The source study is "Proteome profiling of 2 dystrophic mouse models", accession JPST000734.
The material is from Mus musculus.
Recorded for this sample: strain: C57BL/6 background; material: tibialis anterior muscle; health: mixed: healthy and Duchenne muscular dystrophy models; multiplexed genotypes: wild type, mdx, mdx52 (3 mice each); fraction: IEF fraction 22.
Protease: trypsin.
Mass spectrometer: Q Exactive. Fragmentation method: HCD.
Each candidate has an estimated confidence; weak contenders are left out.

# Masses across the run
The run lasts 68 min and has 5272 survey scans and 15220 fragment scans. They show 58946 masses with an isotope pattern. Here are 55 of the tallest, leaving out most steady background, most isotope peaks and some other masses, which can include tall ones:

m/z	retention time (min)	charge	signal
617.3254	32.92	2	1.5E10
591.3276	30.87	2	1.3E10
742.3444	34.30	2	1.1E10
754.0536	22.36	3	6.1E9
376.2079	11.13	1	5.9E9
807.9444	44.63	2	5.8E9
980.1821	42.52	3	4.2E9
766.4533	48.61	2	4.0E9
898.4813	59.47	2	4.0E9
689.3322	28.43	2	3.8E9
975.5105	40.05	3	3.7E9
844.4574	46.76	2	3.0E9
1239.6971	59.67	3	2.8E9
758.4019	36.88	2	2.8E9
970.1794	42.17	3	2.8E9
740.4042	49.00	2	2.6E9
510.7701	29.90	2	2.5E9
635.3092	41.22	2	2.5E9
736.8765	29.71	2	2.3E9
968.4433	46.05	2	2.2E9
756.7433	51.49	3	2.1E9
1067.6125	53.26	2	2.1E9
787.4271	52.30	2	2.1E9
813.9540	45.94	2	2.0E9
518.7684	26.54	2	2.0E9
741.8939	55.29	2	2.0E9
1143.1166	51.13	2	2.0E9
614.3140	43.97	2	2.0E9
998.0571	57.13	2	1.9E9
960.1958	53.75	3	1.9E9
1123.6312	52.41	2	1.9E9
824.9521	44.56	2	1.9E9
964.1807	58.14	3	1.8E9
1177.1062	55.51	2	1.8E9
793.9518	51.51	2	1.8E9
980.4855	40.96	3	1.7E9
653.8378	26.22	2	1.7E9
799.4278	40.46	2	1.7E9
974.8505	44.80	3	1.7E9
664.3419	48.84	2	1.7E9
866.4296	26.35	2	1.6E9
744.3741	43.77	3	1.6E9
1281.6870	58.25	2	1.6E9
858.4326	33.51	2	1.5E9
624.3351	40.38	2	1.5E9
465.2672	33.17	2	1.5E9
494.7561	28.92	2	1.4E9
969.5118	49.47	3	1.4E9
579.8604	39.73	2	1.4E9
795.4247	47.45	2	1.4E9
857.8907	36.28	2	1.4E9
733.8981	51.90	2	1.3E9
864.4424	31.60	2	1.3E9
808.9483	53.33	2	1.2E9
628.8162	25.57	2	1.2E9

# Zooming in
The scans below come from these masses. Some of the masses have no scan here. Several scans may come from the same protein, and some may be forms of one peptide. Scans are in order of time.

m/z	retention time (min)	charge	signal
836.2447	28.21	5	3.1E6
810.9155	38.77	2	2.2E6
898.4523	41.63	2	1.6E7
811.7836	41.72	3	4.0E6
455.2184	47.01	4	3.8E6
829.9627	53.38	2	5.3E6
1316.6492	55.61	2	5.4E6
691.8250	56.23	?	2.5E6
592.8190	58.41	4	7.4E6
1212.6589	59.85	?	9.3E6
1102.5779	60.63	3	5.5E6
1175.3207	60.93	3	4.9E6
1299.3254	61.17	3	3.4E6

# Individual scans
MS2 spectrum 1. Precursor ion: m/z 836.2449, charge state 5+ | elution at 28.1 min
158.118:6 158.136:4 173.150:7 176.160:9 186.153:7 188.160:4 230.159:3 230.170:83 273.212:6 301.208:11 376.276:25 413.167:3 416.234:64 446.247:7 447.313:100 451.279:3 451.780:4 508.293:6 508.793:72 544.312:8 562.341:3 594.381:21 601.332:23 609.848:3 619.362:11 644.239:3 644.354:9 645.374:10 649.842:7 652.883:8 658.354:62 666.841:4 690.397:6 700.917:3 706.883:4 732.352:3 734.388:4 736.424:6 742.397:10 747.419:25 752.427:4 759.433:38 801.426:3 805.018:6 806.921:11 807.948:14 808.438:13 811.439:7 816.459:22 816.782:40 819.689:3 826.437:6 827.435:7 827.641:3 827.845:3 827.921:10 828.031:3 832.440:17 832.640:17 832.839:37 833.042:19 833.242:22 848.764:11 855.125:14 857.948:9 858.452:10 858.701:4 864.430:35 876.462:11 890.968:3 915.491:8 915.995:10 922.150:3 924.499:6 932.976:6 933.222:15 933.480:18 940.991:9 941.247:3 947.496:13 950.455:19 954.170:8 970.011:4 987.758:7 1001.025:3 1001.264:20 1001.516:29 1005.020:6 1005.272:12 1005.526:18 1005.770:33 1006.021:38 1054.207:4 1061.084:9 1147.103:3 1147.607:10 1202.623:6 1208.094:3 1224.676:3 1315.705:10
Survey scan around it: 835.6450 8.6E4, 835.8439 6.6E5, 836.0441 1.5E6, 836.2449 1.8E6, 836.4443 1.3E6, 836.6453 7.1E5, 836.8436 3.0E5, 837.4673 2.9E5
Peak assignments: nothing assigned
Candidate peptides: no reliable match

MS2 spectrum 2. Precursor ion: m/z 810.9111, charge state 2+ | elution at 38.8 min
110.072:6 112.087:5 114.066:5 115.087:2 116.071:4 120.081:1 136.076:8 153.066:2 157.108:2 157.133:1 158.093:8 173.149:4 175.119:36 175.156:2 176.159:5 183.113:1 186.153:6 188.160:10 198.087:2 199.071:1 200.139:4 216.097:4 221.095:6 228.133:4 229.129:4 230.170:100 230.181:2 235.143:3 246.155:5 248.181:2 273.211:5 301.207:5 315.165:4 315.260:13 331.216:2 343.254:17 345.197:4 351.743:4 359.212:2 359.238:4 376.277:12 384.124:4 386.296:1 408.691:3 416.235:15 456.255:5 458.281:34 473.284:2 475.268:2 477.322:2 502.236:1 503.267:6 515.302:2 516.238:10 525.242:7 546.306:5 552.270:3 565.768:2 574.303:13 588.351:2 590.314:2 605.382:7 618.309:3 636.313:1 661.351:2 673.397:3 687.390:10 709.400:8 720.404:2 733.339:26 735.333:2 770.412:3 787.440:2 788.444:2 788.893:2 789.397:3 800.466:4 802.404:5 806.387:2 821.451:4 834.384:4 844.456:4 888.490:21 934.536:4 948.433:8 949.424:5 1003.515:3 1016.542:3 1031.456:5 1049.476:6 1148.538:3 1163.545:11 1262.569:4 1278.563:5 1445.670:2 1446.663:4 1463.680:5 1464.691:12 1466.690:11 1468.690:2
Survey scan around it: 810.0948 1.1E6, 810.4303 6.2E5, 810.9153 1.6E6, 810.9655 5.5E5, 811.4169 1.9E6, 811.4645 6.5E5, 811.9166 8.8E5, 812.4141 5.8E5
Peak assignments: immonium R-NH3 = 112.087; y1-H2O = 157.108; y1-NH3 = 158.093; y1 = 175.119; y2-NH3 = 229.129; tag ion = 230.170; y2 = 246.155; int(NTV) = 315.165; a1 = 315.260; b1 = 343.254; y3 = 359.238; y4-NH3 = 456.255; b2 = 458.281; y4 = 473.284; a3 = 590.314; b3 = 618.309; y6 = 673.397; b4 = 733.339; y7-NH3 = 770.412; y7 = 787.440; prec-NH3^2+ = 802.404; a5 = 806.387; b5 = 834.384; y8 = 888.490; b6 = 948.433; y9 = 1003.515; b7-H2O = 1031.456; b7 = 1049.476; b8 = 1148.538; y10 = 1163.545; b9 = 1262.569; y11 = 1278.563
Candidate peptides:
#1 (+229.16)-LDC(+57.02)DTNTVNLAR, 0.90
Protein: E3 ubiquitin-protein ligase RNF146 (Rnf146, Q9CZW6)

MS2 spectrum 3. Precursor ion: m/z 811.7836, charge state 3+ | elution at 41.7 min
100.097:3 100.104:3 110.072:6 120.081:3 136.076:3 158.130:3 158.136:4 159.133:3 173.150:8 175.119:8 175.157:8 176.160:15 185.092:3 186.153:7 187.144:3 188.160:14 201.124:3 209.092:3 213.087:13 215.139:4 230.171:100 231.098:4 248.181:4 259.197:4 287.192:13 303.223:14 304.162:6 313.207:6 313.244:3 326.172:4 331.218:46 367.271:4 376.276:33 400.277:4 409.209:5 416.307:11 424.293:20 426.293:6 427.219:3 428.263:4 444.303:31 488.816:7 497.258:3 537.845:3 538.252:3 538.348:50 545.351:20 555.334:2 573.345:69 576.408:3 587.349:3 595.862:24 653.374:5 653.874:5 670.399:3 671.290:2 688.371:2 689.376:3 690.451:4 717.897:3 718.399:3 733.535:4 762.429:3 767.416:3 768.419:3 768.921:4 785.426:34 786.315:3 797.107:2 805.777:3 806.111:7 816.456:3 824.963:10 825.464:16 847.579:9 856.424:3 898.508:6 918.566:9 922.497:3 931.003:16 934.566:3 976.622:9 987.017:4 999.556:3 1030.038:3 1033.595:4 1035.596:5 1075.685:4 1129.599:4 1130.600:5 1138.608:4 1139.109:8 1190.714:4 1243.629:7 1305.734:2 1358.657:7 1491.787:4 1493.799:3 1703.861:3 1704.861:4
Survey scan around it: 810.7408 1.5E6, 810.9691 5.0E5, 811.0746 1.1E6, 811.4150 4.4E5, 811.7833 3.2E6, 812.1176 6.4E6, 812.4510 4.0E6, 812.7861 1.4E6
Peak assignments: int(PD-CO) = 185.092; int(LT-CO) = 187.144; int(PD) = 213.087; int(LT) = 215.139; tag ion = 230.171; int(TE) = 231.098; a1 = 303.223; int(PDL) = 326.172; b1 = 331.218; y2^2+ = 367.271; y1 = 376.276; a2 = 416.307; y3^2+ = 424.293; b2-H2O = 426.293; int(PDLT) = 427.219; b2 = 444.303; y4^2+ = 488.816; y5^2+ = 538.348; a3 = 545.351; b3-H2O = 555.334; b3 = 573.345; y6-NH3^2+ = 587.349; y6^2+ = 595.862; y7^2+ = 653.374; y7^2+ isotope = 653.874; b4 = 670.399; int(PDLTED) = 671.290; y8^2+ = 717.897; y8^2+ isotope = 718.399; y2 = 733.535; b5-H2O = 767.416; y9^2+ = 768.419; y9^2+ isotope = 768.921; b5 = 785.426; prec-H2O^3+ = 805.777; prec-NH3^3+ = 806.111; y10-NH3^2+ = 816.456; y10^2+ = 824.963; y10^2+ isotope = 825.464; y3 = 847.579; b6 = 898.508; y12-NH3^2+ = 922.497; y12^2+ = 931.003; y4 = 976.622; y13-NH3^2+ = 987.017; b7 = 999.556; y5 = 1075.685; y6 = 1190.714; b9 = 1243.629; y7 = 1305.734; b10 = 1358.657
Candidate peptides:
#1 (+229.16)-TLEPDLTEDDVENK(+229.16)K(+229.16), 0.99
Protein: Transcriptional repressor p66 alpha (Gatad2a, Q8CHY6)

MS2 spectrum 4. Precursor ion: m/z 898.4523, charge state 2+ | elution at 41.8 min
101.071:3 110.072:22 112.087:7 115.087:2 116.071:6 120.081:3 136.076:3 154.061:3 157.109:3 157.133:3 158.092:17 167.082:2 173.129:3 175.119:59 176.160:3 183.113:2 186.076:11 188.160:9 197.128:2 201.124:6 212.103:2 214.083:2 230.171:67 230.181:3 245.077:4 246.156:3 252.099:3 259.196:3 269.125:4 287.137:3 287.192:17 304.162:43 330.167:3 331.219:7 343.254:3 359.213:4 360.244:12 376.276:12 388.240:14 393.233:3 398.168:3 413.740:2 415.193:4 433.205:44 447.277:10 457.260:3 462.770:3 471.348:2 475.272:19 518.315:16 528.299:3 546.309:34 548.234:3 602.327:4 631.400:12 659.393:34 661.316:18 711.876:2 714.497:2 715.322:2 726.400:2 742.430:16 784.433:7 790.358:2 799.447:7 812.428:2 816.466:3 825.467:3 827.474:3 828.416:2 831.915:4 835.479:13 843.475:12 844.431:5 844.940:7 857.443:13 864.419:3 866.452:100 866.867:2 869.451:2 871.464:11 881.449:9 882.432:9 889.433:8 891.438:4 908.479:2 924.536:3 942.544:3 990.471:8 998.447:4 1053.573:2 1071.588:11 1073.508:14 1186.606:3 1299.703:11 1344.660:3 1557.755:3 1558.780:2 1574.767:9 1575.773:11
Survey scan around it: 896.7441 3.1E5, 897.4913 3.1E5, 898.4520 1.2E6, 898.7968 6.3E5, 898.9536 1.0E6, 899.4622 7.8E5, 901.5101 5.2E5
Peak assignments: immonium R-NH3 = 112.087; y1-H2O = 157.109; y1-NH3 = 158.092; y1 = 175.119; tag ion = 230.171; a1 = 259.196; y2-NH3 = 287.137; b1 = 287.192; y2 = 304.162; int(TVE) = 330.167; a2 = 360.244; b2 = 388.240; y3-H2O = 415.193; y3 = 433.205; a3 = 447.277; b3-H2O = 457.260; b3 = 475.272; a4 = 518.315; b4-H2O = 528.299; b4 = 546.309; y4 = 548.234; a5 = 631.400; b5 = 659.393; y5 = 661.316; b6-CH4SO = 742.430; y6 = 790.358; b7-CH4SO = 843.475; prec-CH4SO^2+ = 866.452; y7 = 889.433; b8-CH4SO = 942.544; y8 = 990.471; b9-CH4SO = 1071.588; y9-CH4SO = 1073.508; b11-CH4SO = 1299.703; y12-CH4SO = 1344.660
Candidate peptides:
#1 (+229.16)-GTSALM(+15.99)TVELDEER, 0.99
Protein: Supervillin (Svil, Q8K4L3)

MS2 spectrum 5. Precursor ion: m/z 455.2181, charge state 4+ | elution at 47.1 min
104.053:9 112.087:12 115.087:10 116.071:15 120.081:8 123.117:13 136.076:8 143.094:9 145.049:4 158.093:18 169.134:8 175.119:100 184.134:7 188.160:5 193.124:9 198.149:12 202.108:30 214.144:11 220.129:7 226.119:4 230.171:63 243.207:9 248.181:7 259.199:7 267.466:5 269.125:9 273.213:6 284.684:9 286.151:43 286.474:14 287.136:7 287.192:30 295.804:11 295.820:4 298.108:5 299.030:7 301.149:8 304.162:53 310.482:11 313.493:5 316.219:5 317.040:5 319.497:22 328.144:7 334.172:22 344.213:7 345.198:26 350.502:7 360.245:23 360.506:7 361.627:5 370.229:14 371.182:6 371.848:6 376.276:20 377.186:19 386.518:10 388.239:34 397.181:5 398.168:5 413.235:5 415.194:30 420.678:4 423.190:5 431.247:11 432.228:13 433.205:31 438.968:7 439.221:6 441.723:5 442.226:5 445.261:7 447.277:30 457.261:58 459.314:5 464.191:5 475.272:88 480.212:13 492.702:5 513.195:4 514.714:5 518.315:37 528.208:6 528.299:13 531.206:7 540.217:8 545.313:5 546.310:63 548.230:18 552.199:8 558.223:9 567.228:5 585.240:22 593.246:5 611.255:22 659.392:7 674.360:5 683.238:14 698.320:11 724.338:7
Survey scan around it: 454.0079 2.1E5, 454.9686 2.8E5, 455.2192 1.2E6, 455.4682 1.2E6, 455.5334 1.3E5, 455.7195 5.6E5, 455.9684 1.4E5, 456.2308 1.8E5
Compared with scan 4, this peptide measures about 21.95 Da heavier. The peaks in common include scan 4's b2, b3, b4, b5, y1, y2, y3 and y4.
Peak assignments: immonium M = 104.053; immonium R-NH3 = 112.087; y1-NH3 = 158.093; y1 = 175.119; tag ion = 230.171; a1 = 259.199; y2-H2O = 286.151; y2-NH3 = 287.136; b1 = 287.192; y2 = 304.162; a2 = 360.245; b2-H2O = 370.229; b2 = 388.239; y3-H2O = 415.194; y3 = 433.205; a3 = 447.277; b3-H2O = 457.261; y7^2+ = 464.191; b3 = 475.272; y8^2+ = 514.714; a4 = 518.315; b4-H2O = 528.299; y4-NH3 = 531.206; b4 = 546.310; y4 = 548.230; b5 = 659.392
Candidate peptides:
#1 (+229.16)-GTSALMTVELDEER, carrying a calcium ion in place of two protons (+37.947 Da) at an undetermined site, 0.90
Protein: Supervillin (Svil, Q8K4L3)

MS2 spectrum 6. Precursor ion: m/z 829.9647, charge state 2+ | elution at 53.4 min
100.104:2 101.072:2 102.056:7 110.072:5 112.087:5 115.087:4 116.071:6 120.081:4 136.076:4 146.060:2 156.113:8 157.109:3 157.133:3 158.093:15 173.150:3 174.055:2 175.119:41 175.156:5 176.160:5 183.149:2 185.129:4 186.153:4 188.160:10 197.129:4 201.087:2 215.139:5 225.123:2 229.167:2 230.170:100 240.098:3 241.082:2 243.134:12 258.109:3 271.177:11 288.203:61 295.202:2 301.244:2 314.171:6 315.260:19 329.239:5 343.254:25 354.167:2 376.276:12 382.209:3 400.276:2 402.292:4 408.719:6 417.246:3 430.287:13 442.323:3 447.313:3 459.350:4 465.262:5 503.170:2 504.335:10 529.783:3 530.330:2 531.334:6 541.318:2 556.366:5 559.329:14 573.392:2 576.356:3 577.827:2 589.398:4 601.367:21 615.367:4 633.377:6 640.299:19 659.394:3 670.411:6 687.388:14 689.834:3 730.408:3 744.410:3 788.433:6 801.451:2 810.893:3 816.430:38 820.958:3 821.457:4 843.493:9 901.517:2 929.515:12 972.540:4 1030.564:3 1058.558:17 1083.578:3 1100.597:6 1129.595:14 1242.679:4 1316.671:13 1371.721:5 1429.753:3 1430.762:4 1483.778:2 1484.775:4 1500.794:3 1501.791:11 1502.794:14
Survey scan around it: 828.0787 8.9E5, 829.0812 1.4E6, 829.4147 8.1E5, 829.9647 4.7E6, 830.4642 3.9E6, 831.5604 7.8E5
Peak assignments: immonium Q = 101.072; immonium E = 102.056; immonium R-NH3 = 112.087; y1-H2O = 157.109; int(AL-CO) = 157.133; y1-NH3 = 158.093; y1 = 175.119; int(AL) = 185.129; int(EA) = 201.087; int(EL-CO) = 215.139; int(EL-H2O) = 225.123; tag ion = 230.170; int(EQ-H2O) = 240.098; int(EL) = 243.134; int(EQ) = 258.109; y2-NH3 = 271.177; y2 = 288.203; int(LEA) = 314.171; a1 = 315.260; b1 = 343.254; a2 = 402.292; y3 = 417.246; b2 = 430.287; y4 = 530.330; a3 = 531.334; b3-H2O = 541.318; b3 = 559.329; y5 = 601.367; a4 = 659.394; b4 = 687.388; y6 = 730.408; a5 = 788.433; b5 = 816.430; prec-H2O^2+ = 820.958; prec-NH3^2+ = 821.457; y7 = 843.493; a6 = 901.517; b6 = 929.515; y8 = 972.540; a7 = 1030.564; b7 = 1058.558; y9-NH3 = 1083.578; y9 = 1100.597; b8 = 1129.595; b9 = 1242.679; y11 = 1316.671; b10 = 1371.721
Candidate peptides:
#1 (+229.16)-LSEQELEALELR, 0.99
Protein: RNA-binding protein 5 (Rbm5, Q91YE7)

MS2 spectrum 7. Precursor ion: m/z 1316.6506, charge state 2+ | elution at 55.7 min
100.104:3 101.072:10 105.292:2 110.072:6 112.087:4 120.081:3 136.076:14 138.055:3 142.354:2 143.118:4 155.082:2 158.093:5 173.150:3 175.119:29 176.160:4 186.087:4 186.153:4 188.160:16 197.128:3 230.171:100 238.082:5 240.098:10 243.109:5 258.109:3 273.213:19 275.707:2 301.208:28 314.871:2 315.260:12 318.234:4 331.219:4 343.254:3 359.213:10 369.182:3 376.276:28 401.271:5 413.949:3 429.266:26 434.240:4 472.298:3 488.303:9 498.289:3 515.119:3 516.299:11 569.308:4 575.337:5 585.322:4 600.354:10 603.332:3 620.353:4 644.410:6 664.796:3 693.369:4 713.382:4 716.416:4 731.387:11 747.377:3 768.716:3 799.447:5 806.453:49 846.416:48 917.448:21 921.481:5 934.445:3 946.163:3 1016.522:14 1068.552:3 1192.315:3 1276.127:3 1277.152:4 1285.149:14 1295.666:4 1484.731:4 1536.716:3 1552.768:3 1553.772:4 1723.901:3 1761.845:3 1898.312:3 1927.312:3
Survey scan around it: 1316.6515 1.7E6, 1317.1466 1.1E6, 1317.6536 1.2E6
Peak assignments: immonium Q = 101.072; immonium R-NH3 = 112.087; immonium F = 120.081; immonium Y = 136.076; y1-NH3 = 158.093; y1 = 175.119; int(GQ) = 186.087; tag ion = 230.171; int(GGQ) = 243.109; a1 = 273.213; b1 = 301.208; a2 = 401.271; b2 = 429.266; y3-NH3 = 434.240; a3 = 488.303; b3-H2O = 498.289; b3 = 516.299; a4 = 575.337; b4-H2O = 585.322; b4 = 603.332; y6 = 693.369; b5-H2O = 713.382; b5 = 731.387; y7 = 806.453; b6 = 846.416; b7 = 917.448; y8 = 921.481; b8 = 1016.522; y9 = 1068.552; y11 = 1295.666; y14-CH4SO = 1552.768; y14-CH4SO isotope = 1553.772
Candidate peptides:
#1 (+229.16)-AQSSQDAVSSM(+15.99)NLFDLGGQYLR, 0.99
Protein: Poly(U)-binding-splicing factor PUF60 (Puf60, Q3UEB3)

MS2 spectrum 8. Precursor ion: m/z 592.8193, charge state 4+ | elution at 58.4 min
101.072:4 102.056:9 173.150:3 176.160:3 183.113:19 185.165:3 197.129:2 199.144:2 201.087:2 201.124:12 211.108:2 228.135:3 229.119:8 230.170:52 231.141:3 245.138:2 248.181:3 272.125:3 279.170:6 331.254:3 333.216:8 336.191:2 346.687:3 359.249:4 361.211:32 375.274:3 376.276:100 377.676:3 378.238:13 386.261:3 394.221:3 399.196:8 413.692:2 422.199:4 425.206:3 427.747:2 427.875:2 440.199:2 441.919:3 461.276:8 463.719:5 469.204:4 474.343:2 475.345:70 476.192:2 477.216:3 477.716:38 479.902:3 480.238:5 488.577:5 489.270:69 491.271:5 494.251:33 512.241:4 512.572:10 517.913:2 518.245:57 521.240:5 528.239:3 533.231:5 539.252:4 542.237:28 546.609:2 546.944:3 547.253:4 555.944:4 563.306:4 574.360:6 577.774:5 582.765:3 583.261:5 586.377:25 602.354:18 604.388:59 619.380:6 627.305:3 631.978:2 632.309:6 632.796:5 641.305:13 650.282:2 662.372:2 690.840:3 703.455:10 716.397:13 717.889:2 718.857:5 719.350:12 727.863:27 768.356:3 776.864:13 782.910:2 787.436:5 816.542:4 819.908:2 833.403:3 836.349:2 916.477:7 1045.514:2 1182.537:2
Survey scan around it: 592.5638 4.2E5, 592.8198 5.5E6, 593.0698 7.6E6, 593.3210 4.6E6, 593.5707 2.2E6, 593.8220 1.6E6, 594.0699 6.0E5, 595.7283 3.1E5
Peak assignments: nothing assigned
Candidate peptides: no peptide assigned

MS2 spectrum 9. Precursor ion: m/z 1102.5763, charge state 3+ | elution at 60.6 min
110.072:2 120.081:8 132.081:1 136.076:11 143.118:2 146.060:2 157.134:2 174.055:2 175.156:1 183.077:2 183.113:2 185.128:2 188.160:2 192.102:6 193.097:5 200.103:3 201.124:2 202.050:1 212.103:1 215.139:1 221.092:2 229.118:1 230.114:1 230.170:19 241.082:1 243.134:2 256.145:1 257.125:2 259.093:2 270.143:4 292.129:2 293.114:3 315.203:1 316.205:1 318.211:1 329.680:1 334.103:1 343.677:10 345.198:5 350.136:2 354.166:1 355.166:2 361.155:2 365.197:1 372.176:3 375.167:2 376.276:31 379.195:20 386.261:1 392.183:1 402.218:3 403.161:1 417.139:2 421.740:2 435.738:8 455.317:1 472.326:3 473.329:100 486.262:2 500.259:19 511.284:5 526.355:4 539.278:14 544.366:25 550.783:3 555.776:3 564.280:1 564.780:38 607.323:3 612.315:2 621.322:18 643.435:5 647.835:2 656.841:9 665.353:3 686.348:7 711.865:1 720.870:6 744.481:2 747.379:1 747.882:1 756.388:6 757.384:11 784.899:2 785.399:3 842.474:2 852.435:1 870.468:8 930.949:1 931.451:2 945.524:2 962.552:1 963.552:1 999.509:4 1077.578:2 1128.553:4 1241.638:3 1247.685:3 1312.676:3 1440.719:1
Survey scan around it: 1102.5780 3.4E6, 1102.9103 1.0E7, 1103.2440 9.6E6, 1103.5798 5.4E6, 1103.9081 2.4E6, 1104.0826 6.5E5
Peak assignments: immonium H = 110.072; immonium F = 120.081; immonium Y = 136.076; int(AL-CO) = 157.134; int(TV-H2O) = 183.113; int(AL) = 185.128; int(GY-CO) = 193.097; int(AQ) = 200.103; int(TV) = 201.124; int(LE-CO) = 215.139; int(GY) = 221.092; int(EV) = 229.118; tag ion = 230.170; int(EE-H2O) = 241.082; int(LE) = 243.134; int(QAG) = 257.125; int(EE) = 259.093; b3^2+ = 270.143; int(AGY) = 292.129; int(YE) = 293.114; int(DW(+31.99)) = 334.103; b4^2+ = 343.677; b1 = 345.198; int(GYE) = 350.136; int(LEE-H2O) = 354.166; int(LEE) = 372.176; y1 = 376.276; b5^2+ = 379.195; int(YEV) = 392.183; b2 = 402.218; b6^2+ = 435.738; y2-H2O = 455.317; y2 = 473.329; b7^2+ = 500.259; a3 = 511.284; y3-H2O = 526.355; b3 = 539.278; y3 = 544.366; b8-H2O^2+ = 555.776; b8^2+ = 564.780; b9-H2O^2+ = 612.315; b9^2+ = 621.322; y4 = 643.435; b10-H2O^2+ = 647.835; b10^2+ = 656.841; b4 = 686.348; b11-H2O^2+ = 711.865; b11^2+ = 720.870; y5 = 744.481; b12-H2O^2+ = 747.379; b12-NH3^2+ = 747.882; b12^2+ = 756.388; b5 = 757.384; b13^2+ = 784.899; b13^2+ isotope = 785.399; a6 = 842.474; b6 = 870.468; b15^2+ = 930.949; b15^2+ isotope = 931.451; y6-NH3 = 945.524; y6 = 962.552; y6 isotope = 963.552; b7 = 999.509; y7 = 1077.578; b8 = 1128.553; b9 = 1241.638; y9 = 1247.685; b10 = 1312.676
Candidate peptides:
#1 (+229.16)-DGHFALEELAQAGYEVVGLDW(+31.99)TVAPK(+229.16), 0.90
Protein: Uroporphyrinogen decarboxylase (Urod, P70697)

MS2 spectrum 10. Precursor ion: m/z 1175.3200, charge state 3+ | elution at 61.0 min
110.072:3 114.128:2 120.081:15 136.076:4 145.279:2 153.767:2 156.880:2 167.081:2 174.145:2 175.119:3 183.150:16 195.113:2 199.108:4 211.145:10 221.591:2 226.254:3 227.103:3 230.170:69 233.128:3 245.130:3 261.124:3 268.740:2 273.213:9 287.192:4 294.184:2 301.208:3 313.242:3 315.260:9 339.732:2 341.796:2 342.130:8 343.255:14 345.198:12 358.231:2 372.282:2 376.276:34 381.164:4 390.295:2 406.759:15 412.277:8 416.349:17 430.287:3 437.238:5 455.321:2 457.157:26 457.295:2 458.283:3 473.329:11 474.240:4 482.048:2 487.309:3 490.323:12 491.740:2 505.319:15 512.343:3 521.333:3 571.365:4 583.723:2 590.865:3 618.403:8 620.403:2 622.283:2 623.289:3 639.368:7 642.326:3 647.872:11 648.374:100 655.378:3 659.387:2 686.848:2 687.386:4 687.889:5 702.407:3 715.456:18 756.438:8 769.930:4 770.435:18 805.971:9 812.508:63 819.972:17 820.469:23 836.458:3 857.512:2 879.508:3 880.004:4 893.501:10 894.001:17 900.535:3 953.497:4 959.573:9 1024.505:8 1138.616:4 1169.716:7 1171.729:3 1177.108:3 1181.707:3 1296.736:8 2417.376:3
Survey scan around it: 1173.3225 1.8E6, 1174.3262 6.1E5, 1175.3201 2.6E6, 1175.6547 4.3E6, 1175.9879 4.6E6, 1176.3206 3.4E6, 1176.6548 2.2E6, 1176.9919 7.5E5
Peak assignments: immonium F = 120.081; int(IP-CO) = 183.150; int(PP) = 195.113; int(PE-CO) = 199.108; int(IP) = 211.145; int(PE) = 227.103; tag ion = 230.170; int(PF) = 245.130; a1 = 315.260; int(EDP) = 342.130; b1 = 343.255; y4^2+ = 358.231; y1 = 376.276; y5^2+ = 406.759; int(PPIE) = 437.238; int(PEDD) = 457.157; y2-H2O = 487.309; b2 = 490.323; y2 = 505.319; b6^2+ = 590.865; y3 = 618.403; b7-H2O^2+ = 639.368; b7^2+ = 648.374; b8-H2O^2+ = 687.889; y4 = 715.456; b9^2+ = 770.435; y5 = 812.508; b10^2+ = 819.972; b10^2+ isotope = 820.469; b11^2+ = 893.501; b11^2+ isotope = 894.001; y6 = 959.573; y8 = 1169.716
Candidate peptides:
#1 (+229.16)-LFGFK(+229.16)EDPFVFIPEDDPLFPPIEK(+229.16), 0.99
Protein: RNA cytosine C(5)-methyltransferase NSUN2 (Nsun2, Q1HFZ0)

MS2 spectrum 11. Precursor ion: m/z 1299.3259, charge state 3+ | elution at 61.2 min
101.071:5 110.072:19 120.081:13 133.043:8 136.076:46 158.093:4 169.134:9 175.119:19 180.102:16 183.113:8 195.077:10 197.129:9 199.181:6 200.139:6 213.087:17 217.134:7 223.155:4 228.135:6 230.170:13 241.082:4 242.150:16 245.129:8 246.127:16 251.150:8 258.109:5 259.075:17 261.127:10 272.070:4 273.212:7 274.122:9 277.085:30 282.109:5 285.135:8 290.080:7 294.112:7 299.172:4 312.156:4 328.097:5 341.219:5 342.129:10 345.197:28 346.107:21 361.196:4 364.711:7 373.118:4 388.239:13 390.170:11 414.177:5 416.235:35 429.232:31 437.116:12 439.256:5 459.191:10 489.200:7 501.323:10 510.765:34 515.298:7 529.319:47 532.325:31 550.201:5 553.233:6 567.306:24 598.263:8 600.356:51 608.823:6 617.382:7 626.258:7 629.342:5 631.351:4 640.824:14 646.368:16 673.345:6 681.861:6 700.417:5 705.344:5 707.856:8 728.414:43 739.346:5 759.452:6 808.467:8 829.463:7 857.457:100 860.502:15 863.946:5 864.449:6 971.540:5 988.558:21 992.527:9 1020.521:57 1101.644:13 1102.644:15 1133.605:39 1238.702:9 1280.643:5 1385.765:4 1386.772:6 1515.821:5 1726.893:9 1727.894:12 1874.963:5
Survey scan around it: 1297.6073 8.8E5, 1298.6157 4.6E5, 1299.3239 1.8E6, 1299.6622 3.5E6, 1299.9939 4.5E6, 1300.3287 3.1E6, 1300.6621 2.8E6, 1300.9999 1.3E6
Peak assignments: immonium Q = 101.071; immonium H = 110.072; immonium F = 120.081; immonium C(cam) = 133.043; immonium Y = 136.076; y1-NH3 = 158.093; y1 = 175.119; int(QV-CO) = 200.139; int(PD) = 213.087; int(FP-CO) = 217.134; int(HL-CO) = 223.155; int(QV) = 228.135; tag ion = 230.170; int(IQ) = 242.150; int(FP) = 245.129; int(C(+57.02)I-CO) = 246.127; int(HL) = 251.150; int(QE) = 258.109; int(M(+15.99)E-H2O) = 259.075; int(LM(+15.99)) = 261.127; int(EC(+57.02)-H2O) = 272.070; int(C(+57.02)I) = 274.122; int(M(+15.99)E) = 277.085; int(FH) = 285.135; int(EC(+57.02)) = 290.080; int(IQV) = 341.219; int(PDE) = 342.129; b1 = 345.197; a2 = 388.239; int(LM(+15.99)E) = 390.170; int(EFH) = 414.177; b2 = 416.235; int(M(+15.99)EC(+57.02)) = 437.116; int(FPDE) = 489.200; a3 = 501.323; y4-NH3 = 515.298; b3 = 529.319; y4 = 532.325; int(LM(+15.99)EC(+57.02)) = 550.201; int(EYLM(+15.99)) = 553.233; b4 = 600.356; int(PDEFH) = 626.258; y5-NH3 = 629.342; y5 = 646.368; a5 = 700.417; b5 = 728.414; int(PDEFHL) = 739.346; y6 = 759.452; a6 = 829.463; b6 = 857.457; y7 = 860.502; y14^2+ = 863.946; y14^2+ isotope = 864.449; y8-NH3 = 971.540; y8 = 988.558; a7 = 992.527; b7 = 1020.521; y9 = 1101.644; y9 isotope = 1102.644; b8 = 1133.605; y10 = 1238.702; b9 = 1280.643; y11 = 1385.765; y11 isotope = 1386.772; y14 = 1726.893; y14 isotope = 1727.894
Candidate peptides:
#1 (+229.16)-DALAQEYLM(+15.99)EC(+57.02)IIQVFPDEFHLQTLNPFLR, 0.99
Protein: Vacuolar protein sorting-associated protein 35 (Vps35, Q9EQH3)

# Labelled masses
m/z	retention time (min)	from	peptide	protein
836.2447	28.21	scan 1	no label	-
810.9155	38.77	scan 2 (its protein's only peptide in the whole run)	(+229.16)-LDC(+57.02)DTNTVNLAR	Rnf146 (rests on one peptide)
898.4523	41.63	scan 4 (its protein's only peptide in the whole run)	(+229.16)-GTSALM(+15.99)TVELDEER	Svil (rests on one peptide)
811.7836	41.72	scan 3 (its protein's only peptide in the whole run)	(+229.16)-TLEPDLTEDDVENK(+229.16)K(+229.16)	Gatad2a (rests on one peptide)
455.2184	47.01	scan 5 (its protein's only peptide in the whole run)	(+229.16)-GTSALMTVELDEER with a calcium ion in place of two protons (+37.947 Da); the site is not settled	Svil (rests on one peptide)
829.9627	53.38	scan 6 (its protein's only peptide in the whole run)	(+229.16)-LSEQELEALELR	Rbm5 (rests on one peptide)
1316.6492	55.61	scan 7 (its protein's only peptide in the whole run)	(+229.16)-AQSSQDAVSSM(+15.99)NLFDLGGQYLR	Puf60 (rests on one peptide)
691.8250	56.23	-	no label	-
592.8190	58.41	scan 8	no label	-
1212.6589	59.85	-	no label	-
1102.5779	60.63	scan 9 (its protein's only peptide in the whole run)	(+229.16)-DGHFALEELAQAGYEVVGLDW(+31.99)TVAPK(+229.16)	Urod (rests on one peptide)
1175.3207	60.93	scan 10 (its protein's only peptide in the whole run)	(+229.16)-LFGFK(+229.16)EDPFVFIPEDDPLFPPIEK(+229.16)	Nsun2 (rests on one peptide)
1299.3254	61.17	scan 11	(+229.16)-DALAQEYLM(+15.99)EC(+57.02)IIQVFPDEFHLQTLNPFLR	Vps35